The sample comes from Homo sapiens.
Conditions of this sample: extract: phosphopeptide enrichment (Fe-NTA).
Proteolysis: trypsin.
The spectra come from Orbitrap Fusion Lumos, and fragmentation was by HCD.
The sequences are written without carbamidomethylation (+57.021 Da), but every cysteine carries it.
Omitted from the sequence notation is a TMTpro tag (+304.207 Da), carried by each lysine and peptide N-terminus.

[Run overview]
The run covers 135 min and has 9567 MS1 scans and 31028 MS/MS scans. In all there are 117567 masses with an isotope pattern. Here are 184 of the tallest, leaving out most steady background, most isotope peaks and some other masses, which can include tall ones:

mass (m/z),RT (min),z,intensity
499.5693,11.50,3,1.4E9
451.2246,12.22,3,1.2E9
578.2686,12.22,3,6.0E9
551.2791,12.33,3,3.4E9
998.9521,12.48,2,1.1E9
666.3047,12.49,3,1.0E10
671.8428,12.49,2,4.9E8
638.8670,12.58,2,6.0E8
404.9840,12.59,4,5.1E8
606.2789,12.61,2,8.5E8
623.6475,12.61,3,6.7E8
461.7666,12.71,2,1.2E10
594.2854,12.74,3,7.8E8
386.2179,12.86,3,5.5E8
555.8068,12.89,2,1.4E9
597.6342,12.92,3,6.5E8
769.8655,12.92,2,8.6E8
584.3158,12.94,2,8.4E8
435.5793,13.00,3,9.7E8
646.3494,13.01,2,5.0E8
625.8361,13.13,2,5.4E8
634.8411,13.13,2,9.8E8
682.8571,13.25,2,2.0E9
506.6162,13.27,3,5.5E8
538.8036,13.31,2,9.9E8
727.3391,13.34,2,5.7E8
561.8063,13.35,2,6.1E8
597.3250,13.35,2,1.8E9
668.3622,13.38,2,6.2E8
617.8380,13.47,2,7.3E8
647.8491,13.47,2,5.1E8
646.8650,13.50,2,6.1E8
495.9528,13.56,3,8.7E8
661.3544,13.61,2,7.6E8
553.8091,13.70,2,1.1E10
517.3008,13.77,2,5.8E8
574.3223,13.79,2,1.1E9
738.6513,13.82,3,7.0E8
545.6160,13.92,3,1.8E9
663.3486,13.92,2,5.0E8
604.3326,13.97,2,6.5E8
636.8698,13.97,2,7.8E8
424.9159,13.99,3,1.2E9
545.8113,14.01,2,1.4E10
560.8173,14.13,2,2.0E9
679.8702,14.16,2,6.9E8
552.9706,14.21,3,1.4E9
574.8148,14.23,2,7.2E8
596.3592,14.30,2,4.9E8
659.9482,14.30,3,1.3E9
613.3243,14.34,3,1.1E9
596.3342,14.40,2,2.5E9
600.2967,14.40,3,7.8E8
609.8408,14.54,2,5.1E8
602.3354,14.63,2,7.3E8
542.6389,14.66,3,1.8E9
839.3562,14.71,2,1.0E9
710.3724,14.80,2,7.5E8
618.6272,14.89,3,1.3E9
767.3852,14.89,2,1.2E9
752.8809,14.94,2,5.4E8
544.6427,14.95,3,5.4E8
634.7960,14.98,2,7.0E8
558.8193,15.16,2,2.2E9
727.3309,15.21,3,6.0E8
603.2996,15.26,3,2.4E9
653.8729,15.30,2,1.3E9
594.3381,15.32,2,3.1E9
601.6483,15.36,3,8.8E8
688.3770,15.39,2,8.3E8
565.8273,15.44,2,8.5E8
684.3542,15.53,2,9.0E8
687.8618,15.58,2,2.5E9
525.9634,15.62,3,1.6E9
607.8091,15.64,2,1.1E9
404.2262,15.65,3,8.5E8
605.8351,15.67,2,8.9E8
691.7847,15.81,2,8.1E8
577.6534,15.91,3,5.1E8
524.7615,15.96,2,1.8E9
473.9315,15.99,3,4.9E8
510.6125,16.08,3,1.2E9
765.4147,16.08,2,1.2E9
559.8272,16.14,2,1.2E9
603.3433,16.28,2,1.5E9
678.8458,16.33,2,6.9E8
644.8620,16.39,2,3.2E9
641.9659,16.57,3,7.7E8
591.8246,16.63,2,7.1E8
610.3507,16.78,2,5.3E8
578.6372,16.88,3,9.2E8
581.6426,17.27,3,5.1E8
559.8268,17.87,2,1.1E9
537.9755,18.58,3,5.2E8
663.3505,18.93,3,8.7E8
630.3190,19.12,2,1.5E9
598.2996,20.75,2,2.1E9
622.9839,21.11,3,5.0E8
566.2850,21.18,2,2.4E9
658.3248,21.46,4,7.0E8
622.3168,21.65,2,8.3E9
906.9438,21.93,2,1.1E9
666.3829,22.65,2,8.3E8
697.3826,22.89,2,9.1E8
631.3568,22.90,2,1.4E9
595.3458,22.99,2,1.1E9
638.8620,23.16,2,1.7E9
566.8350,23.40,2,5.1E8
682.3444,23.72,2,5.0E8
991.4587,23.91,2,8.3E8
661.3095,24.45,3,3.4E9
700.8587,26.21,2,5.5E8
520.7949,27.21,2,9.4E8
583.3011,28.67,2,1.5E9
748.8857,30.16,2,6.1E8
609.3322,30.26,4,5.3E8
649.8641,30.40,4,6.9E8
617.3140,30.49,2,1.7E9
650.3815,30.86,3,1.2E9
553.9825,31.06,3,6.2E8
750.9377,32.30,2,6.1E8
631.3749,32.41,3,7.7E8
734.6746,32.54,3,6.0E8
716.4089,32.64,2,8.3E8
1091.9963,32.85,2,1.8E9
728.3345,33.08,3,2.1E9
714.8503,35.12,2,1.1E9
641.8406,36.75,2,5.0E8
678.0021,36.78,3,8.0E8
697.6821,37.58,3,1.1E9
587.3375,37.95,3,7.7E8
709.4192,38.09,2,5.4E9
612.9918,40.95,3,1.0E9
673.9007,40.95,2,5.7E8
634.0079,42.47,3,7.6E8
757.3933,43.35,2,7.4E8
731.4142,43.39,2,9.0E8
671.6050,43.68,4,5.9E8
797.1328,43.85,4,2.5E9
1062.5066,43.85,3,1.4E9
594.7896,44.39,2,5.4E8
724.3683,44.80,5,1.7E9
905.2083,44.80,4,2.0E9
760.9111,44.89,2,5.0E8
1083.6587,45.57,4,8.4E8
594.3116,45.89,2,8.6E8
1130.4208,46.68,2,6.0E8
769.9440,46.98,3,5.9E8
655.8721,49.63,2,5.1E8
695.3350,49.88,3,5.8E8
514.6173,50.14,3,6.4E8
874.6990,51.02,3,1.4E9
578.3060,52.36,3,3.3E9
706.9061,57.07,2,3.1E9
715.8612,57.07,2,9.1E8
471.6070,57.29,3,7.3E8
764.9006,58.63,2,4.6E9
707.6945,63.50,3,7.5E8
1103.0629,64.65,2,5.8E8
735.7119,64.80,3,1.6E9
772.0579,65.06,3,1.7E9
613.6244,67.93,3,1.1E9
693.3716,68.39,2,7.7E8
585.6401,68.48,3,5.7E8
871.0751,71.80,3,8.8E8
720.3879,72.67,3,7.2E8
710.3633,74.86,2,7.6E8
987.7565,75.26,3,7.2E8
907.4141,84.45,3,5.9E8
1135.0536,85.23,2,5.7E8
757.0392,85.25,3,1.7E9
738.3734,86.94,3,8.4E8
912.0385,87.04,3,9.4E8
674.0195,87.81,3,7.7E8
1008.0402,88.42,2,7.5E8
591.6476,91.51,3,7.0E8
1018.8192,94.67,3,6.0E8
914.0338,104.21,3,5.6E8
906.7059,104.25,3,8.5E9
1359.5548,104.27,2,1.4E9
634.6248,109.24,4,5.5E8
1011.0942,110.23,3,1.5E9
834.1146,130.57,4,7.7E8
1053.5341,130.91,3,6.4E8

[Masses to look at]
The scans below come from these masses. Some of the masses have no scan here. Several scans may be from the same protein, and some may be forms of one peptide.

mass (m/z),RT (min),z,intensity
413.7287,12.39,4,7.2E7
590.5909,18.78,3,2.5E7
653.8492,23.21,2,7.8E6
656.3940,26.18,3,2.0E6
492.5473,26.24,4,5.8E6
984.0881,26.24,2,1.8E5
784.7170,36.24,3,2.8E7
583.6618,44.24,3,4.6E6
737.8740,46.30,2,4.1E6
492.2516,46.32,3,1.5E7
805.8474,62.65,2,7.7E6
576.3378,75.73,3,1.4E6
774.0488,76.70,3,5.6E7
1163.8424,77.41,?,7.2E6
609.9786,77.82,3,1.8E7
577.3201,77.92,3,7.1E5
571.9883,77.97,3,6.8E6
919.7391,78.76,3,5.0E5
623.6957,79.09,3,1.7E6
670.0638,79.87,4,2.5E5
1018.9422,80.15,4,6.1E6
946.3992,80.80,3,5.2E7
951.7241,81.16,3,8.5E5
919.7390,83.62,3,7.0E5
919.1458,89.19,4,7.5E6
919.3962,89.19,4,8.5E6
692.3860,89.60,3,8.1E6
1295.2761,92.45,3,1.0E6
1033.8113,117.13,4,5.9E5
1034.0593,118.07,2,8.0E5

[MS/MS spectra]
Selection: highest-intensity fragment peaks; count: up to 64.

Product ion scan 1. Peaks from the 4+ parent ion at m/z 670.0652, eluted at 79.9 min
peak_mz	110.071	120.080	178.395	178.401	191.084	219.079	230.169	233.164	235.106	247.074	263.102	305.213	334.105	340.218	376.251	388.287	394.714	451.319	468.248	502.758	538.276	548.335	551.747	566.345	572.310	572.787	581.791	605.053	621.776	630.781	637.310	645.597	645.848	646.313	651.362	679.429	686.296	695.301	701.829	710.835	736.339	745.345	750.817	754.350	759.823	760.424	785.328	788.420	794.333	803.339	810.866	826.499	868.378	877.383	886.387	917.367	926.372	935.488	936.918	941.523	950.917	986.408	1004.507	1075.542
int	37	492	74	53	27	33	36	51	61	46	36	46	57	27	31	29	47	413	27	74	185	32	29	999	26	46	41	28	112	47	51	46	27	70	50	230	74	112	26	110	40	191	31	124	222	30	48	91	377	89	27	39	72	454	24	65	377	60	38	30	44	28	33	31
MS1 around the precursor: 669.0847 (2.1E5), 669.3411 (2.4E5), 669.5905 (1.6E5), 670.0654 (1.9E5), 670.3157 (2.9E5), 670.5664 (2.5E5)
Proposed peptide: ATSSHFS(+79.97)ASEESMDFLDK (prob. 0.99)
Peak assignments:
* 110.07 = Imm-H
* 120.08 = Imm-F
* 191.08 = internal-SM-CO
* 219.08 = internal-SM
* 235.11 = internal-DF-CO
* 247.07 = internal-MD
* 263.10 = internal-DF
* 305.21 = whole tag
* 334.11 = internal-SMD
* 340.22 = y3 2+
* 376.25 = b1
* 394.71 = b5 2+
* 451.32 = y1
* 468.25 = b6 2+
* 502.76 = b7-H3PO4 2+
* 538.28 = b8-H3PO4 2+
* 548.34 = y2-H2O
* 551.75 = b7 2+
* 566.35 = y2
* 581.79 = b9-H3PO4 2+
* 621.78 = b9-H2O 2+
* 630.78 = b9 2+
* 646.31 = b10-H3PO4 2+
* 651.36 = b4
* 679.43 = y3
* 686.30 = b10-H2O 2+
* 695.30 = b10 2+
* 710.84 = b11-H3PO4 2+
* 750.82 = b11-H2O 2+
* 754.35 = b12-H3PO4 2+
* 759.82 = b11 2+
* 760.42 = a5
* 788.42 = b5
* 794.33 = b12-H2O 2+
* 803.34 = b12 2+
* 826.50 = y4
* 877.38 = b14-H3PO4 2+
* 917.37 = b14-H2O 2+
* 926.37 = b14 2+
* 935.49 = b6
* 941.52 = y5
* 950.92 = b15-H3PO4 2+
* 1004.51 = b7-H3PO4
* 1075.54 = b8-H3PO4

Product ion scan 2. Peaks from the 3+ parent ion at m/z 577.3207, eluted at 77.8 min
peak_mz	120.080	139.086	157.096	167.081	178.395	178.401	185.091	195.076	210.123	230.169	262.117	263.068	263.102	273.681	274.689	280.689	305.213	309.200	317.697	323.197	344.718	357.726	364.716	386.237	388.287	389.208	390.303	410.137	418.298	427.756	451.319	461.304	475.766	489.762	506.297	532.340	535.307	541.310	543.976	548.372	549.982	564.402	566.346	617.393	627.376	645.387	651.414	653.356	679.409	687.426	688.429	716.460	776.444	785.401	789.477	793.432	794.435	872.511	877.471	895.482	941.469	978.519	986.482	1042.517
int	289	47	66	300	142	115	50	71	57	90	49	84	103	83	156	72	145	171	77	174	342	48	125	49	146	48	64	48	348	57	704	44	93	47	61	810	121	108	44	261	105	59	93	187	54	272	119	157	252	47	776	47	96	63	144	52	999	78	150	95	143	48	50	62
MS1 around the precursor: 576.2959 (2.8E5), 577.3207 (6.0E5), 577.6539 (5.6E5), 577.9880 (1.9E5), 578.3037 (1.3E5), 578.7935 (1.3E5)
Proposed peptide: LNFDM(+15.99)TAS(-18.01)PK (prob. 0.90)
Peak assignments:
* 120.08 = Imm-F
* 139.09 = internal-S(-18.01)P-CO
* 167.08 = internal-S(-18.01)P
* 262.12 = internal-NF
* 263.07 = internal-DM(+15.99)
* 263.10 = internal-FD
* 274.69 = y2 2+
* 305.21 = whole tag
* 309.20 = y3 2+
* 344.72 = y4 2+
* 386.24 = y5-H2O 2+
* 390.30 = a1
* 410.14 = internal-FDM(+15.99)
* 418.30 = b1
* 451.32 = y1
* 532.34 = b2
* 548.37 = y2
* 617.39 = y3
* 651.41 = a3
* 679.41 = b3
* 688.43 = y4
* 789.48 = y5
* 794.44 = b4
* 872.51 = y6-CH4SO
* 877.47 = b5-CH4SO
* 941.47 = b5
* 978.52 = b6-CH4SO
* 1042.52 = b6

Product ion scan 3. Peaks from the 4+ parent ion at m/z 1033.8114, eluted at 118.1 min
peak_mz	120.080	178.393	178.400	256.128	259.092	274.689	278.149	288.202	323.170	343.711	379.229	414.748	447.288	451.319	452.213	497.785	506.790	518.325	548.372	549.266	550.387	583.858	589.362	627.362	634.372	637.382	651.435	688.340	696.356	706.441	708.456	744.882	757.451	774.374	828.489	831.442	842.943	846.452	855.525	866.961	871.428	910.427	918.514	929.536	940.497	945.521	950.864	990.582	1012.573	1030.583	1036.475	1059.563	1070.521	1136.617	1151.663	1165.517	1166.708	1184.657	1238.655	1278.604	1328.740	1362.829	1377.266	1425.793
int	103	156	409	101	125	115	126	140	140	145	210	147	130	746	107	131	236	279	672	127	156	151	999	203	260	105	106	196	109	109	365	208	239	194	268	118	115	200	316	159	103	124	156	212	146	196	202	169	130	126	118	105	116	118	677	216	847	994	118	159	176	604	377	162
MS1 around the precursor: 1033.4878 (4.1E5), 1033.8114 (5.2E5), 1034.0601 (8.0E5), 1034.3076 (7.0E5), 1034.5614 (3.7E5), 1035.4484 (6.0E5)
Proposed peptide: AAAAPAATTAT(+79.97)PPPEGAPPQPGVHNLPVPTLFGTVK (prob. 0.95)
Peak assignments:
* 120.08 = Imm-F
* 323.17 = internal-PPQ
* 447.29 = b2
* 451.32 = y1
* 452.21 = internal-PPEGA
* 518.33 = b3
* 549.27 = internal-PPPEGA
* 550.39 = y2
* 583.86 = y8 2+
* 589.36 = b4
* 651.44 = y3
* 708.46 = y4
* 757.45 = b6
* 828.49 = b7
* 855.53 = y5
* 918.51 = y24 3+
* 929.54 = b8
* 950.86 = y25 3+
* 990.58 = y16 2+
* 1012.57 = b9-H2O
* 1030.58 = b9
* 1151.66 = y19 2+
* 1166.71 = y8
* 1184.66 = b11-H3PO4
* 1328.74 = y23 2+
* 1362.83 = y10
* 1377.27 = y24 2+
* 1425.79 = y25 2+

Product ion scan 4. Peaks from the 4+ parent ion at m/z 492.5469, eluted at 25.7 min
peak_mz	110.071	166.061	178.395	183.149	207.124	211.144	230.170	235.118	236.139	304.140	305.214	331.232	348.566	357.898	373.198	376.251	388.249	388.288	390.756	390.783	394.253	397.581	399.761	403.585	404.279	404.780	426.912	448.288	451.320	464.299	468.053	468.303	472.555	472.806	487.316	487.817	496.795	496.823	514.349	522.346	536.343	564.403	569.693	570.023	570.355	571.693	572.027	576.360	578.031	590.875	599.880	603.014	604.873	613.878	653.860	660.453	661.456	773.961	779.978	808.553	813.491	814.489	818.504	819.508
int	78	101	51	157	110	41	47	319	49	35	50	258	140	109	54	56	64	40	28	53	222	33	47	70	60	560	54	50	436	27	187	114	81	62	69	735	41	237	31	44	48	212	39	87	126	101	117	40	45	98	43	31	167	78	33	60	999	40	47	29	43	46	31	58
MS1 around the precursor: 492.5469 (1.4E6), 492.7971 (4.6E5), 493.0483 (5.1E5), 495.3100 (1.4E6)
Proposed peptide: AKPS(+79.97)PHPIK (prob. 0.99)
Peak assignments:
* 110.07 = Imm-H
* 183.15 = internal-PI-CO
* 207.12 = internal-PH-CO
* 211.14 = internal-PI
* 235.12 = internal-PH
* 305.21 = whole tag
* 331.23 = y3 2+
* 376.25 = b1
* 399.76 = y4 2+
* 404.78 = b2 2+
* 448.29 = y5 2+
* 451.32 = y1
* 468.05 = precursor-H3PO4 4+
* 468.30 = precursor-H3PO4 4+ isotope
* 487.82 = b4-H3PO4 2+
* 536.34 = b5-H3PO4 2+
* 564.40 = y2
* 604.87 = b6-H3PO4 2+
* 653.86 = b6 2+
* 661.46 = y3
* 808.55 = b2

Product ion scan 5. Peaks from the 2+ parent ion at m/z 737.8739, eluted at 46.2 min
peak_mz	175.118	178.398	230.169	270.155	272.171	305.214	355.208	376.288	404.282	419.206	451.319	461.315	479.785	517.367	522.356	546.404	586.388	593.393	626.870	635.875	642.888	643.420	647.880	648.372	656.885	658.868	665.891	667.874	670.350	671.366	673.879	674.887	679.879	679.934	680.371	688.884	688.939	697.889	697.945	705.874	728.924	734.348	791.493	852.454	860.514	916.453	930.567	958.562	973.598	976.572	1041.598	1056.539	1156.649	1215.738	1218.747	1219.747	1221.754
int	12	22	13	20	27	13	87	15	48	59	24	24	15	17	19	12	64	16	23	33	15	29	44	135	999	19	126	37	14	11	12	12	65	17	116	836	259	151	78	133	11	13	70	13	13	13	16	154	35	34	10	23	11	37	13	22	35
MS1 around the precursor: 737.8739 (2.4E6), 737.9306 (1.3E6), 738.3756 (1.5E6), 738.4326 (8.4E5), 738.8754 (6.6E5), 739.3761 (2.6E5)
Proposed peptide: RIS(+79.97)LSDM(+15.99)PR (prob. 0.95); alternatively RISLS(+79.97)DM(+15.99)PR (prob. 0.05)
Too few site-determining ions to place the modification firmly.
Peak assignments for the first candidate:
* 175.12 = y1
* 272.17 = y2
* 305.21 = whole tag
* 355.21 = y3-CH4SO
* 419.21 = y3
* 461.32 = b1
* 479.79 = b6-H3PO4 2+
* 546.40 = a2
* 643.42 = b3-H3PO4
* 670.35 = y6-CH4SO
* 688.88 = precursor-H3PO4 2+
* 705.87 = precursor-CH4SO 2+
* 734.35 = y6
* 916.45 = y8-H3PO4
* 958.56 = b6-H3PO4
* 1056.54 = b6

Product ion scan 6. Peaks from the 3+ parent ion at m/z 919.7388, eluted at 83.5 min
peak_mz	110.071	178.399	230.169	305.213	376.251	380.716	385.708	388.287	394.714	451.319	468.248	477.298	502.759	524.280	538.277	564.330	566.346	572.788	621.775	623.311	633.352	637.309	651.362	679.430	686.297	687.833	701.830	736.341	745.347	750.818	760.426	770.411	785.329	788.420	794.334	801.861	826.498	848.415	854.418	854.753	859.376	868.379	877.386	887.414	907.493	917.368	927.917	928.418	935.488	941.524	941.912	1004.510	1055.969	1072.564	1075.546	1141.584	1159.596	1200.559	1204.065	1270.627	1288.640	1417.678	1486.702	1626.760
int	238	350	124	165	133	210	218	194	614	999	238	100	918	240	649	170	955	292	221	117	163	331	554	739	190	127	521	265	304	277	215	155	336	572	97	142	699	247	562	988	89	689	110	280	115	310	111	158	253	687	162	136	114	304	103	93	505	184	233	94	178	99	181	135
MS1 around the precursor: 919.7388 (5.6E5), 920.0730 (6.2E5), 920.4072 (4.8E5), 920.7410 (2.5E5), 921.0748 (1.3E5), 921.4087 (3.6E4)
Compared with scan 1, the neutral mass is about 79.96 Da heavier. Recurring here: that scan's b5 2+, b6, b6 2+, y1, y2, y3, y4 and y5.
Proposed peptide: ATSSHFS(+79.97)AS(+79.97)EESMDFLDK (prob. 0.99)
Peak assignments:
* 110.07 = Imm-H
* 305.21 = whole tag
* 376.25 = b1
* 385.71 = b5-H2O 2+
* 394.71 = b5 2+
* 451.32 = y1
* 468.25 = b6 2+
* 477.30 = b2
* 502.76 = b7-H3PO4 2+
* 538.28 = b8-H3PO4 2+
* 564.33 = b3
* 566.35 = y2
* 621.78 = b9-H3PO4 2+
* 633.35 = b4-H2O
* 651.36 = b4
* 679.43 = y3
* 686.30 = b10-H3PO4 2+
* 750.82 = b11-H3PO4 2+
* 760.43 = a5
* 770.41 = b5-H2O
* 788.42 = b5
* 794.33 = b12-H3PO4 2+
* 826.50 = y4
* 907.49 = a6
* 917.37 = b14-H3PO4 2+
* 935.49 = b6
* 941.52 = y5
* 1004.51 = b7-H3PO4
* 1072.56 = y6
* 1075.55 = b8-H3PO4
* 1141.58 = y7-H2O
* 1159.60 = y7
* 1270.63 = y8-H2O
* 1288.64 = y8
* 1417.68 = y9
* 1486.70 = y10-H3PO4

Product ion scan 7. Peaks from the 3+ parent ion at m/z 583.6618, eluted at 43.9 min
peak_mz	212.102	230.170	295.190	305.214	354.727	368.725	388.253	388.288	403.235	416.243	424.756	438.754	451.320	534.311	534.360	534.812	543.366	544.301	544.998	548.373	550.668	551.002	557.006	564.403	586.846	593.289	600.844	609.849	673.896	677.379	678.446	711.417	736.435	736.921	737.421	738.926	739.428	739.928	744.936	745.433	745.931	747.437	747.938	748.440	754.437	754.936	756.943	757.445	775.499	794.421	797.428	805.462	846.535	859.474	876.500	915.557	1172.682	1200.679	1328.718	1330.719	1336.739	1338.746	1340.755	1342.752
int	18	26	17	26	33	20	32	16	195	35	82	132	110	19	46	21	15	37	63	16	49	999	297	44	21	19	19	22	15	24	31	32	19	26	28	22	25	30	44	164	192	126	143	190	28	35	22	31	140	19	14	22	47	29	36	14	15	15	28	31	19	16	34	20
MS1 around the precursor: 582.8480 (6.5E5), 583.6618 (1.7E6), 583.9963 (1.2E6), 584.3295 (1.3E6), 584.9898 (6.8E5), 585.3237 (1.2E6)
Proposed peptide: RQFS(+79.97)APNLK (prob. 0.99)
Peak assignments:
* 212.10 = internal-PN
* 295.19 = b2 2+
* 305.21 = whole tag
* 368.73 = b3 2+
* 388.25 = y4 2+
* 403.24 = b4-H3PO4 2+
* 438.75 = b5-H3PO4 2+
* 451.32 = y1
* 544.30 = b7-H3PO4 2+
* 551.00 = precursor-H3PO4 3+
* 564.40 = y2
* 593.29 = b7 2+
* 600.84 = b8-H3PO4 2+
* 678.45 = y3
* 736.44 = b3
* 775.50 = y4
* 805.46 = b4-H3PO4
* 846.54 = y5
* 876.50 = b5-H3PO4
* 915.56 = y6-H3PO4
* 1200.68 = b8-H3PO4

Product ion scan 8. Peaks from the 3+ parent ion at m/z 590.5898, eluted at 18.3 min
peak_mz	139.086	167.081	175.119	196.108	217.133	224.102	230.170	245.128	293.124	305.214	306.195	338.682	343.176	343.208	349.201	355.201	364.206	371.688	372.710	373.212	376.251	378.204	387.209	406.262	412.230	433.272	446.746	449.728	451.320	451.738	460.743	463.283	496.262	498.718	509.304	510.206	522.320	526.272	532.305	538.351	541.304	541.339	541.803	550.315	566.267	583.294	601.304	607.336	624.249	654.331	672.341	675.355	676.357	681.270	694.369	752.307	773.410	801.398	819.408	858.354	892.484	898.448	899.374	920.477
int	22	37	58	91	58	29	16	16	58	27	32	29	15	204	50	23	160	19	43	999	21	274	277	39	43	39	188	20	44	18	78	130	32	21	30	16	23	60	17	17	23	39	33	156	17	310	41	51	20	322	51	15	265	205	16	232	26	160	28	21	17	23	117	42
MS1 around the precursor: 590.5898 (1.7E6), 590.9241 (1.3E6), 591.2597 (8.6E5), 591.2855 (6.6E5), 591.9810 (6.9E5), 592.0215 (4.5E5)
Proposed peptide: TGSGS(+79.97)PFAGNS(+79.97)PAR (prob. 0.99)
Peak assignments:
* 175.12 = y1
* 217.13 = internal-PF-CO
* 245.13 = internal-PF
* 305.21 = whole tag
* 343.21 = y3
* 406.26 = b1
* 412.23 = y4-H3PO4
* 449.73 = y9-H3PO4 2+
* 463.28 = b2
* 498.72 = y9 2+
* 510.21 = y4
* 522.32 = a3
* 526.27 = y5-H3PO4
* 532.31 = b3-H2O
* 550.32 = b3
* 583.29 = y6-H3PO4
* 607.34 = b4
* 624.25 = y5
* 654.33 = y7-H3PO4
* 676.36 = b5-H3PO4
* 681.27 = y6
* 752.31 = y7
* 773.41 = b6-H3PO4
* 801.40 = y8-H3PO4
* 898.45 = y9-H3PO4
* 899.37 = y8
* 920.48 = b7-H3PO4

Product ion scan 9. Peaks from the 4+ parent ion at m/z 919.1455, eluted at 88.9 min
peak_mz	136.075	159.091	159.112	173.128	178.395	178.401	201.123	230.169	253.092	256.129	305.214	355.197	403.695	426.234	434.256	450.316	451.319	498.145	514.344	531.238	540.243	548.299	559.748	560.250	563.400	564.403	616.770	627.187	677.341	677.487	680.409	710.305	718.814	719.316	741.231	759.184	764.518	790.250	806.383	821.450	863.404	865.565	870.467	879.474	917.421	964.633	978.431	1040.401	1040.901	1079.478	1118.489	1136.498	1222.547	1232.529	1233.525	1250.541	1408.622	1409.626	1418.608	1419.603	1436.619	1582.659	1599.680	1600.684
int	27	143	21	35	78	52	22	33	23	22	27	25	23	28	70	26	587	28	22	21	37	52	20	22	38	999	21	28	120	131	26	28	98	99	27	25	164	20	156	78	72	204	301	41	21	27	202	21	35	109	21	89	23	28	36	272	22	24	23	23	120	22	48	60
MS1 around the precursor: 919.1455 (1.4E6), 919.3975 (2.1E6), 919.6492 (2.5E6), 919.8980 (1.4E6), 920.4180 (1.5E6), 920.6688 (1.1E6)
Proposed peptide: ENEEGDTGNWYS(+79.97)S(+79.97)DEDEGGSSVTSILK (prob. 0.30); alternatively ENEEGDTGNWYS(+79.97)SDEDEGGS(+79.97)SVTSILK (prob. 0.15); alternatively ENEEGDTGNWYS(+79.97)SDEDEGGSS(+79.97)VTSILK (prob. 0.15); alternatively ENEEGDTGNWYSS(+79.97)DEDEGGS(+79.97)SVTSILK (prob. 0.10)
Too few site-determining ions to place the modification firmly.
Peak assignments for the first candidate:
* 136.08 = Imm-Y
* 159.09 = Imm-W
* 173.13 = internal-VT-CO
* 201.12 = internal-VT
* 305.21 = whole tag
* 434.26 = b1
* 451.32 = y1
* 548.30 = b2
* 564.40 = y2
* 677.34 = b3
* 677.49 = y3
* 764.52 = y4
* 806.38 = b4
* 863.40 = b5
* 865.57 = y5
* 964.63 = y6
* 978.43 = b6
* 1079.48 = b7
* 1118.49 = b8-H2O
* 1136.50 = b8
* 1222.55 = a9
* 1232.53 = b9-H2O
* 1233.53 = b9-NH3
* 1250.54 = b9
* 1408.62 = a10
* 1409.63 = a10 isotope
* 1418.61 = b10-H2O
* 1419.60 = b10-NH3
* 1436.62 = b10
* 1582.66 = b11-NH3
* 1599.68 = b11
* 1600.68 = b11 isotope

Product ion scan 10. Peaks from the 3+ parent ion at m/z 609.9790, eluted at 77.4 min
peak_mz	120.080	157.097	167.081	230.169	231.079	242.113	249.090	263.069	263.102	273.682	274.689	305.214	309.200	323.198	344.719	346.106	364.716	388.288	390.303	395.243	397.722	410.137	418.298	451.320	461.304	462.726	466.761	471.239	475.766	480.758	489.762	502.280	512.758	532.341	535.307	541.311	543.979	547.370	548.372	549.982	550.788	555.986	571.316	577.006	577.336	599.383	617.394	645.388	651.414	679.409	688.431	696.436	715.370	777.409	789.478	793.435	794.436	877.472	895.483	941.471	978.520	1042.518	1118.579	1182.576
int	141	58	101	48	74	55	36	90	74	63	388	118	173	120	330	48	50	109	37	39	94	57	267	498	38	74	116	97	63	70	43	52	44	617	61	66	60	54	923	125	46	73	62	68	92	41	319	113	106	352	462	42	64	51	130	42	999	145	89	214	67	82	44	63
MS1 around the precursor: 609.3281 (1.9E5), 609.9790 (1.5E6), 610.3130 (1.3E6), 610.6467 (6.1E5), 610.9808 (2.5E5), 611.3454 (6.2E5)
Against scan 2, this peptide measures about 97.97 Da heavier. Shared peaks include that scan's b2, b3, b4, b5, b6, y1, y2 and y2 2+. Moved by the same mass: scan 2's y3 to 715.37.
Proposed peptide: LNFDM(+15.99)TAS(+79.97)PK (prob. 0.99)
Peak assignments:
* 120.08 = Imm-F
* 231.08 = internal-M(+15.99)T-H2O
* 249.09 = internal-M(+15.99)T
* 263.07 = internal-DM(+15.99)
* 263.10 = internal-FD
* 274.69 = y2 2+
* 305.21 = whole tag
* 309.20 = y3-H3PO4 2+
* 344.72 = y4-H3PO4 2+
* 390.30 = a1
* 395.24 = y5-H3PO4 2+
* 410.14 = internal-FDM(+15.99)
* 418.30 = b1
* 451.32 = y1
* 532.34 = b2
* 548.37 = y2
* 617.39 = y3-H3PO4
* 651.41 = a3
* 679.41 = b3
* 688.43 = y4-H3PO4
* 715.37 = y3
* 777.41 = b4-NH3
* 789.48 = y5-H3PO4
* 794.44 = b4
* 877.47 = b5-CH4SO
* 941.47 = b5
* 978.52 = b6-CH4SO
* 1042.52 = b6
* 1182.58 = b8-H3PO4

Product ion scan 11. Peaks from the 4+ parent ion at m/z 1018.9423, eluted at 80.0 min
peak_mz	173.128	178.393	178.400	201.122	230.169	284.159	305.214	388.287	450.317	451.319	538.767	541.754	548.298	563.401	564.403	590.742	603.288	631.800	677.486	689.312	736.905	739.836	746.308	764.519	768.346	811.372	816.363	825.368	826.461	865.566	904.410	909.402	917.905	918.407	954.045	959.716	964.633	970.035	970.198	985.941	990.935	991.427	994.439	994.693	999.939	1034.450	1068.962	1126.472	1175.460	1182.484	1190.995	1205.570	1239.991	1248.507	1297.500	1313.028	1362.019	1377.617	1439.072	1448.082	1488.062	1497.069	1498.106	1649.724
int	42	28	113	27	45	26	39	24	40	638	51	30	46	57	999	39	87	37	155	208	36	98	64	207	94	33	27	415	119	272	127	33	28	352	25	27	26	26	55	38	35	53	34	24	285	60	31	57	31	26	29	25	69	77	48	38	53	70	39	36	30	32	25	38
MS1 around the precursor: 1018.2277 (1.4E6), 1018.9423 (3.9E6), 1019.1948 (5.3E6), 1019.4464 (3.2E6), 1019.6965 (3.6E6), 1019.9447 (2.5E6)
Proposed peptide: QDRENEEGDTGNWYS(+79.97)S(+79.97)DEDEGGSSVTSILK (prob. 0.98)
Peak assignments:
* 173.13 = internal-VT-CO
* 201.12 = internal-VT
* 305.21 = whole tag
* 451.32 = y1
* 538.77 = b6 2+
* 548.30 = b2
* 564.40 = y2
* 603.29 = b7 2+
* 631.80 = b8 2+
* 677.49 = y3
* 689.31 = b9 2+
* 739.84 = b10 2+
* 764.52 = y4
* 768.35 = b11 2+
* 816.36 = b12-H2O 2+
* 825.37 = b12 2+
* 865.57 = y5
* 909.40 = b13-H2O 2+
* 918.41 = b13 2+
* 964.63 = y6
* 990.94 = b14-H2O 2+
* 991.43 = b14-NH3 2+
* 994.44 = precursor-H3PO4 4+
* 994.69 = precursor-H3PO4 4+ isotope
* 999.94 = b14 2+
* 1034.45 = b15-H3PO4 2+
* 1175.46 = b17-H3PO4 2+
* 1205.57 = b7
* 1239.99 = b18-H3PO4 2+
* 1297.50 = b19-H3PO4 2+
* 1362.02 = b20-H3PO4 2+
* 1377.62 = b9
* 1649.72 = b12

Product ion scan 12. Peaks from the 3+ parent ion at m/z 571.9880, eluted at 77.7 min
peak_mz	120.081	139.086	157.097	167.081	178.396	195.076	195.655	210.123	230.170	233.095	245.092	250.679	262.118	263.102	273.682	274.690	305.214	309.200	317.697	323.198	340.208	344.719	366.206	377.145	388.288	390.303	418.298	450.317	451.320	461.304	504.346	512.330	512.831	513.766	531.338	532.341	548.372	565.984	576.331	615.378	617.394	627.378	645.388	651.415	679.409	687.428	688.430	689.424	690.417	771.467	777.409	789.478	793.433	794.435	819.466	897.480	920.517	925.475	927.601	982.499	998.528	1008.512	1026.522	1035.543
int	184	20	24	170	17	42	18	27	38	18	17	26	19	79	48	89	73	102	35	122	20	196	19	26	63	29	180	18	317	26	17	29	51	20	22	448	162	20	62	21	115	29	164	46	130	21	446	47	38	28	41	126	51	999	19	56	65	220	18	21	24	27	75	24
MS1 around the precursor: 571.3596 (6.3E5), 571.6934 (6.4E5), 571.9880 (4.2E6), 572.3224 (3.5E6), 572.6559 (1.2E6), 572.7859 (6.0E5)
Compared with scan 2, this peptide measures about 16.00 Da lighter. Recurring here: that scan's y1, y2, y2 2+, y3, y3 2+, y4, y4 2+ and y5. Shifted by that mass: scan 2's b5 to 925.48, b6 to 1026.52.
Proposed peptide: LNFDMTAS(-18.01)PK (prob. 0.90)
Peak assignments:
* 120.08 = Imm-F
* 139.09 = internal-S(-18.01)P-CO
* 167.08 = internal-S(-18.01)P
* 233.10 = internal-MT
* 262.12 = internal-NF
* 263.10 = internal-FD
* 274.69 = y2 2+
* 305.21 = whole tag
* 309.20 = y3 2+
* 344.72 = y4 2+
* 377.15 = internal-NFD
* 390.30 = a1
* 418.30 = b1
* 451.32 = y1
* 504.35 = a2
* 532.34 = b2
* 548.37 = y2
* 565.98 = precursor-H2O 3+
* 617.39 = y3
* 651.42 = a3
* 679.41 = b3
* 688.43 = y4
* 771.47 = y5-H2O
* 777.41 = b4-NH3
* 789.48 = y5
* 794.44 = b4
* 897.48 = a5
* 920.52 = y6
* 925.48 = b5
* 998.53 = a6
* 1008.51 = b6-H2O
* 1026.52 = b6
* 1035.54 = y7

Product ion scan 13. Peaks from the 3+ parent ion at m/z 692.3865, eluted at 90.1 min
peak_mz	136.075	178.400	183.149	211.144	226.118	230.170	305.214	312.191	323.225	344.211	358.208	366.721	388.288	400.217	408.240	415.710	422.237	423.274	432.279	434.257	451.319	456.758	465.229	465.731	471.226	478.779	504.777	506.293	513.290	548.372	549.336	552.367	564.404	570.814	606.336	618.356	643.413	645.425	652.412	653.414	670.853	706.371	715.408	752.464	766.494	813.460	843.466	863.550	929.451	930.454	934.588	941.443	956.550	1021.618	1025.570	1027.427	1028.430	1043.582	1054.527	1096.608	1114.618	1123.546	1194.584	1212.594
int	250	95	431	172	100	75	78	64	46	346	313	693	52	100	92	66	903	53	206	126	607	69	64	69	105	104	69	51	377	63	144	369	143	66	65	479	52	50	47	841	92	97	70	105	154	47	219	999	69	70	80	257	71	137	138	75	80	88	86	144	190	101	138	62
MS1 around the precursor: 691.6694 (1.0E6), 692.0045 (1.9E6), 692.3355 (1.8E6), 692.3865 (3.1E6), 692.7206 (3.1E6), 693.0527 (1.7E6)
Proposed peptide: PFS(+79.97)PQLSAPITTK (prob. 0.99)
Peak assignments:
* 183.15 = internal-PI-CO
* 211.14 = internal-PI
* 226.12 = internal-PQ
* 305.21 = whole tag
* 312.19 = internal-PIT
* 400.22 = internal-QLSA
* 423.27 = y5-H2O 2+
* 432.28 = y5 2+
* 451.32 = y1
* 549.34 = b2
* 552.37 = y2
* 618.36 = b3-H3PO4
* 653.41 = y3
* 715.41 = b4-H3PO4
* 766.49 = y4
* 843.47 = b5-H3PO4
* 863.55 = y5
* 934.59 = y6
* 941.44 = b5
* 956.55 = b6-H3PO4
* 1021.62 = y7
* 1043.58 = b7-H3PO4
* 1054.53 = b6
* 1114.62 = b8-H3PO4
* 1123.55 = b7-H2O
* 1194.58 = b8-H2O
* 1212.59 = b8

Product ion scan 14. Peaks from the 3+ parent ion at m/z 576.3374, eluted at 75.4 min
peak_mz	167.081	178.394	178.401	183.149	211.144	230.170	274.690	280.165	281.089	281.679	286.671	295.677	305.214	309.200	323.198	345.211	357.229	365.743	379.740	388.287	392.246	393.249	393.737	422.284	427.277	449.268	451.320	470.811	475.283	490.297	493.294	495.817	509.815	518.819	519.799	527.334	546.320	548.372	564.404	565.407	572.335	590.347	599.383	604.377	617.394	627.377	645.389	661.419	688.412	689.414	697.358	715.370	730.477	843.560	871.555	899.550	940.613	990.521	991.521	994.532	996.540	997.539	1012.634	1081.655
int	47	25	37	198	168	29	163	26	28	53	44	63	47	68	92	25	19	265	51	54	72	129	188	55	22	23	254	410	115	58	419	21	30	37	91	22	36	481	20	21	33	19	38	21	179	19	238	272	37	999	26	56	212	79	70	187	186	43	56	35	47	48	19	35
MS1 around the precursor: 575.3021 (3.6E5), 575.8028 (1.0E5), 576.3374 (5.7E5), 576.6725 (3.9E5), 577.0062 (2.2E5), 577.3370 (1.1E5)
Proposed peptide: STPVPLIS(+79.97)PK (prob. 0.99)
Peak assignments:
* 183.15 = internal-PL-CO
* 211.14 = internal-PL
* 274.69 = y2 2+
* 281.09 = internal-IS(+79.97)
* 305.21 = whole tag
* 309.20 = y3-H3PO4 2+
* 365.74 = y4-H3PO4 2+
* 392.25 = b1
* 422.28 = y5-H3PO4 2+
* 451.32 = y1
* 470.81 = y6-H3PO4 2+
* 475.28 = b2-H2O
* 493.29 = b2
* 519.80 = y6 2+
* 548.37 = y2
* 572.34 = b3-H2O
* 590.35 = b3
* 617.39 = y3-H3PO4
* 661.42 = a4
* 689.41 = b4
* 697.36 = y3-H2O
* 715.37 = y3
* 730.48 = y4-H3PO4
* 843.56 = y5-H3PO4
* 871.56 = a6
* 899.55 = b6
* 940.61 = y6-H3PO4
* 1012.63 = b7
* 1081.66 = b8-H3PO4

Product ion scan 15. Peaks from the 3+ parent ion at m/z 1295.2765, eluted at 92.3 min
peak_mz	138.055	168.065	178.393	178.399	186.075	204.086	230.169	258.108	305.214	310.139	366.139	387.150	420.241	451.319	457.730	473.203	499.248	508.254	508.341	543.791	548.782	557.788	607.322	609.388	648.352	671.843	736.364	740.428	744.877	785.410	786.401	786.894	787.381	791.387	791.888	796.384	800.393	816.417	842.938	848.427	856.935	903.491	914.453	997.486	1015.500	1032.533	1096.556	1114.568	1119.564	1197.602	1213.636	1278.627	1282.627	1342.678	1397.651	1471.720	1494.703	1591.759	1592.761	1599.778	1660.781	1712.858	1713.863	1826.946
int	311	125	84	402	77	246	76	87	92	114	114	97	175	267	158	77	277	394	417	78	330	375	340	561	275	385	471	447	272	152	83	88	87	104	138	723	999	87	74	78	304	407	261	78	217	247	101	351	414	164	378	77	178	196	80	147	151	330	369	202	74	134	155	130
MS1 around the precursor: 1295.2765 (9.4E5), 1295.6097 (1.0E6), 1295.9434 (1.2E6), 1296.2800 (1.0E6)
Proposed peptide: DIDHETVVEEQIIGENS(+79.97)PPDYSEYMTGK (prob. 0.99)
Peak assignments:
* 258.11 = internal-EQ
* 305.21 = whole tag
* 310.14 = internal-PPD
* 387.15 = internal-EEQ
* 420.24 = b1
* 451.32 = y1
* 457.73 = b5 2+
* 473.20 = internal-PPDY
* 499.25 = b6-H2O 2+
* 508.25 = b6 2+
* 508.34 = y2
* 548.78 = b7-H2O 2+
* 557.79 = b7 2+
* 607.32 = b8 2+
* 609.39 = y3
* 648.35 = b3
* 671.84 = b9 2+
* 736.36 = b10 2+
* 740.43 = y4
* 785.41 = b4
* 787.38 = y11-H2O 2+
* 791.39 = b11-H2O 2+
* 791.89 = b11-H2O 2+ isotope
* 796.38 = y11 2+
* 800.39 = b11 2+
* 848.43 = b12-NH3 2+
* 856.94 = b12 2+
* 903.49 = y5
* 914.45 = b5
* 997.49 = b6-H2O
* 1015.50 = b6
* 1032.53 = y6
* 1096.56 = b7-H2O
* 1114.57 = b7
* 1119.56 = y7
* 1213.64 = b8
* 1282.63 = y8
* 1342.68 = b9
* 1397.65 = y9
* 1471.72 = b10
* 1494.70 = y10
* 1591.76 = y11
* 1592.76 = y11 isotope
* 1599.78 = b11
* 1660.78 = y12-H3PO4
* 1712.86 = b12
* 1713.86 = b12 isotope

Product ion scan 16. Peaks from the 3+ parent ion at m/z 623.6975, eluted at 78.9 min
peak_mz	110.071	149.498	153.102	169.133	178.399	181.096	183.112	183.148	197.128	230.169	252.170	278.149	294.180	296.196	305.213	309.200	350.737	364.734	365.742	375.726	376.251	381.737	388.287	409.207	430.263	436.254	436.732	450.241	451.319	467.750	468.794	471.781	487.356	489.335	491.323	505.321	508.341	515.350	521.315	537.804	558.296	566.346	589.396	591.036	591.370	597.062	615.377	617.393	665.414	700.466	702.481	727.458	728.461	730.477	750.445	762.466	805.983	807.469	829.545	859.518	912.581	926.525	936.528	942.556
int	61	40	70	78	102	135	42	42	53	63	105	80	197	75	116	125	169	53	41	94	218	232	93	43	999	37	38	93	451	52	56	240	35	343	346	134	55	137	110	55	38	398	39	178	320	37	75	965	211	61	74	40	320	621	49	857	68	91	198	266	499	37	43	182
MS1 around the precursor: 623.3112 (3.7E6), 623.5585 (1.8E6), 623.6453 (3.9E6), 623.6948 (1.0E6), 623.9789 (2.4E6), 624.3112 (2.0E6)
Proposed peptide: AIQIVT(+79.97)PPVDK (prob. 0.99)
Peak assignments:
* 169.13 = internal-PV-CO
* 197.13 = internal-PV
* 294.18 = internal-PPV
* 305.21 = whole tag
* 376.25 = b1
* 381.74 = y4 2+
* 409.21 = internal-PPVD
* 430.26 = y5 2+
* 451.32 = y1
* 471.78 = y6-H3PO4 2+
* 489.34 = b2
* 521.32 = y7-H3PO4 2+
* 566.35 = y2
* 589.40 = a3
* 591.04 = precursor-H3PO4 3+
* 591.37 = precursor-H3PO4 3+ isotope
* 617.39 = b3
* 665.41 = y3
* 702.48 = a4
* 730.48 = b4
* 762.47 = y4
* 829.55 = b5
* 859.52 = y5
* 912.58 = b6-H3PO4
* 942.56 = y6-H3PO4

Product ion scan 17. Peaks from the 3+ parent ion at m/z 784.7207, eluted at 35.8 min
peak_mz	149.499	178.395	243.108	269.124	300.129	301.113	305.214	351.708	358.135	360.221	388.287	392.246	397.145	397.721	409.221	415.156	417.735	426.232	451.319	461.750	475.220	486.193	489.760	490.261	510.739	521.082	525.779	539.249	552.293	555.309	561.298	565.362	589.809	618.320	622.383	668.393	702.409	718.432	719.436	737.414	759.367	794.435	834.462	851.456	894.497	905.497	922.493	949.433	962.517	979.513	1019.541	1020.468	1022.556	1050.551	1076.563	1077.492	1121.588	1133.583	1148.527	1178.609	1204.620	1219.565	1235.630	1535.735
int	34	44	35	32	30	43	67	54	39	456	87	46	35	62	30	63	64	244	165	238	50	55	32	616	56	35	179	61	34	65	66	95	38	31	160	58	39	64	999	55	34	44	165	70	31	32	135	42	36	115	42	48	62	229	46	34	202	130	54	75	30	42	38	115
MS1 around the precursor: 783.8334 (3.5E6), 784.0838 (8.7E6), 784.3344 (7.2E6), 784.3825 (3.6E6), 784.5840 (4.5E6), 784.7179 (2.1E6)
Proposed peptide: SYLS(+79.97)GGAGAAGGGGADPGNK (prob. 0.99)
Peak assignments:
* 243.11 = internal-GGAG
* 269.12 = internal-PGN
* 301.11 = internal-GGAD
* 305.21 = whole tag
* 351.71 = y4-NH3 2+
* 360.22 = y4 2+
* 392.25 = b1
* 409.22 = y5-NH3 2+
* 417.74 = y5 2+
* 451.32 = y1
* 555.31 = b2
* 565.36 = y2
* 622.38 = y3
* 668.39 = b3
* 702.41 = y4-NH3
* 719.44 = y4
* 737.41 = b4-H3PO4
* 794.44 = b5-H3PO4
* 834.46 = y5
* 851.46 = b6-H3PO4
* 905.50 = y6
* 922.49 = b7-H3PO4
* 949.43 = b6
* 962.52 = y7
* 979.51 = b8-H3PO4
* 1019.54 = y8
* 1020.47 = b7
* 1050.55 = b9-H3PO4
* 1076.56 = y9
* 1077.49 = b8
* 1121.59 = b10-H3PO4
* 1133.58 = y10
* 1148.53 = b9
* 1178.61 = b11-H3PO4
* 1204.62 = y11
* 1219.57 = b10
* 1235.63 = b12-H3PO4
* 1535.74 = b16-H3PO4

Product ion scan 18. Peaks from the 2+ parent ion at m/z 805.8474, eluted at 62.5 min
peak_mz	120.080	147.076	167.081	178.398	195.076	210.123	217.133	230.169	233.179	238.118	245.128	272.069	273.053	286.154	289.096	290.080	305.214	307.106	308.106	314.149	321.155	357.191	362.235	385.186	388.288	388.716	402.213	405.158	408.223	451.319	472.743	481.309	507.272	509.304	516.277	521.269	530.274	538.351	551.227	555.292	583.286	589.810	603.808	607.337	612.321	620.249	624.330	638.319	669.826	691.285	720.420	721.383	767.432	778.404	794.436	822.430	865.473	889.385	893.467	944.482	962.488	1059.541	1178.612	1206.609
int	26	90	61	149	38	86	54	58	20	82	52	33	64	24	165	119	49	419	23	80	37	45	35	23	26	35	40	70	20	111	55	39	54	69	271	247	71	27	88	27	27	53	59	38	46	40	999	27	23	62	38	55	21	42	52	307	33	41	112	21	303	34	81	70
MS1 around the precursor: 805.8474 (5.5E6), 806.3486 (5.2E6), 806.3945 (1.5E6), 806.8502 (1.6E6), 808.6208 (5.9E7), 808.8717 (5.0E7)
Proposed peptide: GFDPTAS(+79.97)PFCQ (prob. 0.99)
Peak assignments:
* 120.08 = Imm-F
* 147.08 = y1
* 217.13 = internal-PF-CO
* 245.13 = internal-PF
* 289.10 = y2-H2O
* 290.08 = y2-NH3
* 305.21 = whole tag
* 307.11 = y2
* 308.11 = internal-FC
* 362.24 = b1
* 405.16 = internal-PFC
* 481.31 = a2
* 509.30 = b2
* 551.23 = y4
* 620.25 = y5-H3PO4
* 624.33 = b3
* 691.29 = y6-H3PO4
* 721.38 = b4
* 794.44 = a5
* 822.43 = b5
* 865.47 = a6
* 889.39 = y8-H3PO4
* 893.47 = b6
* 962.49 = b7-H3PO4
* 1059.54 = b8-H3PO4
* 1206.61 = b9-H3PO4

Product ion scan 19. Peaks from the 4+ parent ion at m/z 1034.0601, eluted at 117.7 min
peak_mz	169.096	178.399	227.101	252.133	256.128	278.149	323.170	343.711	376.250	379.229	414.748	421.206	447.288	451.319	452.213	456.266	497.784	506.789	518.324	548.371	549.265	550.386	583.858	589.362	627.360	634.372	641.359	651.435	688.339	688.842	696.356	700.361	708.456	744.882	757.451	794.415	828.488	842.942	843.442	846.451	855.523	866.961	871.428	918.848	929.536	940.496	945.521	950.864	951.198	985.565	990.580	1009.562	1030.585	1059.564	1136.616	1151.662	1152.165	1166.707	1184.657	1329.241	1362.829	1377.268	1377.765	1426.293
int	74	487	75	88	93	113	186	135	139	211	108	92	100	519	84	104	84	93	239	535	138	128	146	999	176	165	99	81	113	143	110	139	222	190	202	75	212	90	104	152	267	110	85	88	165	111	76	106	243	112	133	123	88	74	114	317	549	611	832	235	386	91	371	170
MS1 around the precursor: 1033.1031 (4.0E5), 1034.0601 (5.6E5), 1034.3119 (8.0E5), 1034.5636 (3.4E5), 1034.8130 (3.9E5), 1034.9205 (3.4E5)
Proposed peptide: AAAAPAATTAT(+79.97)PPPEGAPPQPGVHNLPVPTLFGTVK with an M+1 precursor (prob. 0.85); alternatively AAAAPAATT(+79.97)ATPPPEGAPPQPGVHNLPVPTLFGTVK with an M+1 precursor (prob. 0.10)
Too few site-determining ions to place the modification firmly.
Peak assignments for the first candidate:
* 169.10 = internal-AP
* 227.10 = internal-PE
* 323.17 = internal-PPQ
* 376.25 = b1
* 421.21 = internal-PPPE
* 447.29 = b2
* 451.32 = y1
* 452.21 = internal-PPEGA
* 518.32 = b3
* 549.27 = internal-PPPEGA
* 550.39 = y2
* 583.86 = y8 2+
* 589.36 = b4
* 651.44 = y3
* 708.46 = y4
* 757.45 = b6
* 828.49 = b7
* 855.52 = y5
* 929.54 = b8
* 950.86 = y25 3+
* 951.20 = y25 3+ isotope
* 990.58 = y16 2+
* 1030.59 = b9
* 1151.66 = y19 2+
* 1152.17 = y19 2+ isotope
* 1166.71 = y8
* 1184.66 = b11-H3PO4
* 1362.83 = y10
* 1377.27 = y24 2+
* 1377.77 = y24 2+ isotope

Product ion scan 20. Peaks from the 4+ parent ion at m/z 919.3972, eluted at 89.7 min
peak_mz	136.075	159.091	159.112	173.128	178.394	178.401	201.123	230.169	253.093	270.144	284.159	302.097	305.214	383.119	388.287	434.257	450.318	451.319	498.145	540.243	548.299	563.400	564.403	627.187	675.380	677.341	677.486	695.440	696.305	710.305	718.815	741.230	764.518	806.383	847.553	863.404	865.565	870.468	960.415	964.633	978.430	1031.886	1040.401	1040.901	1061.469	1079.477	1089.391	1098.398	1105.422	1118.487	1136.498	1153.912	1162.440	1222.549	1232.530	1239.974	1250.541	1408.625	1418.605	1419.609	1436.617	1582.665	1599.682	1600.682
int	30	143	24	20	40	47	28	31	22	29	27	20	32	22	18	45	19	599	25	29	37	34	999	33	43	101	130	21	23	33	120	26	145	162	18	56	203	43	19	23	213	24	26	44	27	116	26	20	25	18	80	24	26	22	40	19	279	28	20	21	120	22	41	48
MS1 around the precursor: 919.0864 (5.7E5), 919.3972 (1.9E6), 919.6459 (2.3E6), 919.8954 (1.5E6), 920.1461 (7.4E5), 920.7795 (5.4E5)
Proposed peptide: ENEEGDTGNWYS(+79.97)S(+79.97)DEDEGGSSVTSILK with an M+1 precursor (prob. 0.35); alternatively ENEEGDTGNWYS(+79.97)SDEDEGGS(+79.97)SVTSILK with an M+1 precursor (prob. 0.15); alternatively ENEEGDTGNWYS(+79.97)SDEDEGGSS(+79.97)VTSILK with an M+1 precursor (prob. 0.10); alternatively ENEEGDTGNWYSS(+79.97)DEDEGGS(+79.97)SVTSILK with an M+1 precursor (prob. 0.10)
Too few site-determining ions to place the modification firmly.
Peak assignments for the first candidate:
* 136.08 = Imm-Y
* 159.09 = Imm-W
* 173.13 = internal-VT-CO
* 201.12 = internal-VT
* 302.10 = internal-EGD
* 305.21 = whole tag
* 434.26 = b1
* 451.32 = y1
* 548.30 = b2
* 564.40 = y2
* 677.34 = b3
* 677.49 = y3
* 764.52 = y4
* 806.38 = b4
* 847.55 = y5-H2O
* 863.40 = b5
* 865.57 = y5
* 960.42 = b6-H2O
* 964.63 = y6
* 978.43 = b6
* 1061.47 = b7-H2O
* 1079.48 = b7
* 1118.49 = b8-H2O
* 1136.50 = b8
* 1222.55 = a9
* 1232.53 = b9-H2O
* 1250.54 = b9
* 1408.63 = a10
* 1418.61 = b10-H2O
* 1419.61 = b10-H2O isotope
* 1436.62 = b10
* 1582.67 = b11-NH3
* 1599.68 = b11
* 1600.68 = b11 isotope

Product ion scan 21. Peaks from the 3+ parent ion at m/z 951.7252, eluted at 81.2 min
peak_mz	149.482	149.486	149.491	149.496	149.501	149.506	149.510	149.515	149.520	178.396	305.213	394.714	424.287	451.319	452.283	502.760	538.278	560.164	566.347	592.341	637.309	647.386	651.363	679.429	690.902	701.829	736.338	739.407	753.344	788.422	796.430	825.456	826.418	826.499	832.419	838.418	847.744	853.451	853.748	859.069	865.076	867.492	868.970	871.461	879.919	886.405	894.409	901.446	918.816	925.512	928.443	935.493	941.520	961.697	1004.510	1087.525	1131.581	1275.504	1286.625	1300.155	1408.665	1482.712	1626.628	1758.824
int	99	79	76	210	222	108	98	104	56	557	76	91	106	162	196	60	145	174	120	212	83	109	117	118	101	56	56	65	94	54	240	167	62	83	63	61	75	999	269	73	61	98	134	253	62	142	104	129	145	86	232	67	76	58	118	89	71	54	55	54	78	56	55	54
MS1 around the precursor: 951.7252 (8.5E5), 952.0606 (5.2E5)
Compared with scan 6, this peptide measures about 95.96 Da heavier. Recurring here: scan 6's b5, b5 2+, b6, y1, y2, y3, y4 and y5.
Proposed peptide: ATSSHFS(+79.97)AS(+79.97)EES(+79.97)M(+15.99)DFLDK (prob. 0.99)
Peak assignments:
* 305.21 = whole tag
* 394.71 = b5 2+
* 451.32 = y1
* 502.76 = b7-H3PO4 2+
* 538.28 = b8-H3PO4 2+
* 566.35 = y2
* 651.36 = b4
* 679.43 = y3
* 788.42 = b5
* 826.50 = y4
* 935.49 = b6
* 941.52 = y5
* 1004.51 = b7-H3PO4
* 1286.63 = y8-H3PO4

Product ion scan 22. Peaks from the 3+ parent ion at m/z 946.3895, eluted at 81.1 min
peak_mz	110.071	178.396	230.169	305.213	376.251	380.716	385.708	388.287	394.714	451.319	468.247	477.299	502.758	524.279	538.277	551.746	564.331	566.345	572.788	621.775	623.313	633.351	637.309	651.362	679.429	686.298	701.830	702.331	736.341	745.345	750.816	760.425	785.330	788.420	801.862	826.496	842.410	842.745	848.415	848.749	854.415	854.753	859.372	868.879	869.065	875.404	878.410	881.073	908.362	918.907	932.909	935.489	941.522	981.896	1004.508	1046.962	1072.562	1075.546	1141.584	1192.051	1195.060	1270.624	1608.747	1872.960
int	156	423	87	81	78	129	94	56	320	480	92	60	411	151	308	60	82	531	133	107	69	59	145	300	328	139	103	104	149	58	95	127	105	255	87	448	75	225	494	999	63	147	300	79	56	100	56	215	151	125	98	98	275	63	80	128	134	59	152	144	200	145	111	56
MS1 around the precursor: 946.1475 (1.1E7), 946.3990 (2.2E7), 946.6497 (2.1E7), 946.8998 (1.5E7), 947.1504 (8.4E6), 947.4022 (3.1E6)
Compared with scan 6, this peptide measures about 79.95 Da heavier. The peaks in common include scan 6's b6, b6 2+, y1, y2, y3, y4, y5 and y6.
Proposed peptide: ATSSHFS(+79.97)AS(+79.97)EES(+79.97)MDFLDK (prob. 0.99)
Peak assignments:
* 110.07 = Imm-H
* 305.21 = whole tag
* 376.25 = b1
* 385.71 = b5-H2O 2+
* 394.71 = b5 2+
* 451.32 = y1
* 468.25 = b6 2+
* 477.30 = b2
* 502.76 = b7-H3PO4 2+
* 538.28 = b8-H3PO4 2+
* 551.75 = b7 2+
* 564.33 = b3
* 566.35 = y2
* 621.78 = b9-H3PO4 2+
* 633.35 = b4-H2O
* 651.36 = b4
* 679.43 = y3
* 686.30 = b10-H3PO4 2+
* 750.82 = b11-H3PO4 2+
* 760.43 = a5
* 788.42 = b5
* 826.50 = y4
* 935.49 = b6
* 941.52 = y5
* 1004.51 = b7-H3PO4
* 1072.56 = y6
* 1075.55 = b8-H3PO4
* 1141.58 = y7-H3PO4
* 1270.62 = y8-H3PO4

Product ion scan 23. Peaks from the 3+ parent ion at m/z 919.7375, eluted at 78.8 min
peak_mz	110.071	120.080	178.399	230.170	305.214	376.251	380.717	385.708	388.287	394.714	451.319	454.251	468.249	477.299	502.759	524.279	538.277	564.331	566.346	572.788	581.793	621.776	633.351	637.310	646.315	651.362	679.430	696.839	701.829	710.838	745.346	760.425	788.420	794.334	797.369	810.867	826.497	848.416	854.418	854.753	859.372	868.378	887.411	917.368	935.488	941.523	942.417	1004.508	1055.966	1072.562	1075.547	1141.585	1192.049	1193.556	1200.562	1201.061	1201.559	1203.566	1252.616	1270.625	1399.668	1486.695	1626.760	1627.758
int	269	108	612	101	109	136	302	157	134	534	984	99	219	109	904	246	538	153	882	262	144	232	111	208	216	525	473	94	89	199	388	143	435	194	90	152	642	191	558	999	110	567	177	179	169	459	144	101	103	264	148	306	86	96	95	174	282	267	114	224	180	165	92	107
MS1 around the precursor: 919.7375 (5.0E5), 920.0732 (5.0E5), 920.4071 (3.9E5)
The same precursor as scan 6, but 5 min earlier. A modification may sit on another residue here, which would move the fragments between the two sites. The peaks in common include that scan's b6, b6 2+, y1, y2, y3, y4, y5 and y6.
Proposed peptide: ATSSHFS(+79.97)ASEES(+79.97)MDFLDK (prob. 0.99)
Peak assignments:
* 110.07 = Imm-H
* 120.08 = Imm-F
* 305.21 = whole tag
* 376.25 = b1
* 385.71 = b5-H2O 2+
* 394.71 = b5 2+
* 451.32 = y1
* 468.25 = b6 2+
* 477.30 = b2
* 502.76 = b7-H3PO4 2+
* 538.28 = b8-H3PO4 2+
* 564.33 = b3
* 566.35 = y2
* 581.79 = b9-H3PO4 2+
* 621.78 = b9-H2O 2+
* 633.35 = b4-H2O
* 646.32 = b10-H3PO4 2+
* 651.36 = b4
* 679.43 = y3
* 710.84 = b11-H3PO4 2+
* 760.43 = a5
* 788.42 = b5
* 794.33 = b12-H3PO4 2+
* 826.50 = y4
* 917.37 = b14-H3PO4 2+
* 935.49 = b6
* 941.52 = y5
* 1004.51 = b7-H3PO4
* 1072.56 = y6
* 1075.55 = b8-H3PO4
* 1141.59 = y7-H3PO4
* 1270.63 = y8-H3PO4
* 1399.67 = y9-H3PO4
* 1486.70 = y10-H3PO4

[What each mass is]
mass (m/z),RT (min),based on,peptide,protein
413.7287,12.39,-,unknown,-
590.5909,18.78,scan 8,TGSGS(+79.97)PFAGNS(+79.97)PAR,ZC3H4
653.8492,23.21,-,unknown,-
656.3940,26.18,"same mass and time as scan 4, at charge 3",AKPS(+79.97)PHPIK,ZMYND8
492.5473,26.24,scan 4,AKPS(+79.97)PHPIK,ZMYND8
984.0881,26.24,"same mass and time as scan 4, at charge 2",AKPS(+79.97)PHPIK,ZMYND8
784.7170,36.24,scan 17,SYLS(+79.97)GGAGAAGGGGADPGNK,YY1
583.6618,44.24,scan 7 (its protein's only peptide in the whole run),RQFS(+79.97)APNLK,KIF1B (rests on one peptide)
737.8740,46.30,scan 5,RIS(+79.97)LSDM(+15.99)PR (site uncertain),ZMYND8
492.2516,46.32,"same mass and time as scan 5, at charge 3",RIS(+79.97)LSDM(+15.99)PR (site uncertain),ZMYND8
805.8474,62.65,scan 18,GFDPTAS(+79.97)PFCQ,ZC3H4
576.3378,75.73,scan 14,STPVPLIS(+79.97)PK,ZMYND8
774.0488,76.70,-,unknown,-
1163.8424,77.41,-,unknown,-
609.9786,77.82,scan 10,LNFDM(+15.99)TAS(+79.97)PK,ZMYND8
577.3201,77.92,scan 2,LNFDM(+15.99)TAS(-18.01)PK,ZMYND8
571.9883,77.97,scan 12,LNFDMTAS(-18.01)PK,ZMYND8
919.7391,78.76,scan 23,ATSSHFS(+79.97)ASEES(+79.97)MDFLDK,ZMYND8
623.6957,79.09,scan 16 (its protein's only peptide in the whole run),AIQIVT(+79.97)PPVDK,CASP10 (rests on one peptide)
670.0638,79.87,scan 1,ATSSHFS(+79.97)ASEESMDFLDK,ZMYND8
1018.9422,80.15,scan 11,QDRENEEGDTGNWYS(+79.97)S(+79.97)DEDEGGSSVTSILK,ZC3H4
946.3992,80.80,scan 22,ATSSHFS(+79.97)AS(+79.97)EES(+79.97)MDFLDK,ZMYND8
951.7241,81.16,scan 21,ATSSHFS(+79.97)AS(+79.97)EES(+79.97)M(+15.99)DFLDK,ZMYND8
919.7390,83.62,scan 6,ATSSHFS(+79.97)AS(+79.97)EESMDFLDK,ZMYND8
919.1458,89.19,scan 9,ENEEGDTGNWYS(+79.97)S(+79.97)DEDEGGSSVTSILK (only a guess),"ZC3H4, if the peptide is right"
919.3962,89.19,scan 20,ENEEGDTGNWYS(+79.97)S(+79.97)DEDEGGSSVTSILK with an M+1 precursor (only a guess),"ZC3H4, if the peptide is right"
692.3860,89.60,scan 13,PFS(+79.97)PQLSAPITTK,ZMYND8
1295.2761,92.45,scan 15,DIDHETVVEEQIIGENS(+79.97)PPDYSEYMTGK,YY1
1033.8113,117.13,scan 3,AAAAPAATTAT(+79.97)PPPEGAPPQPGVHNLPVPTLFGTVK,ZC3H4
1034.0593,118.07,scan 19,AAAAPAATTAT(+79.97)PPPEGAPPQPGVHNLPVPTLFGTVK with an M+1 precursor (site uncertain),ZC3H4

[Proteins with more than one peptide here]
- Scans 1, 2, 4, 5, 6, 10, 12, 13, 14, 21, 22 and 23: 6 peptides of MYND-type zinc finger-containing chromatin reader ZMYND8 (ZMYND8, Q9ULU4). These scans cover residues 399-408, 423-431, 454-471, 493-505, 540-549 and 679-687 of its 1186 residues.
- Scans 3, 8, 11, 18 and 19: 4 peptides of Zinc finger CCCH domain-containing protein 4 (ZC3H4, Q9UPT8). These scans cover residues 793-822, 1225-1260, 1265-1278 and 1293-1303 of its 1303 residues. Scans 9 and 20 may belong here too.
- Scans 15 and 17: 2 peptides of Transcriptional repressor protein YY1 (YY1, P25490). These scans cover residues 184-203 and 231-258 of its 414 residues.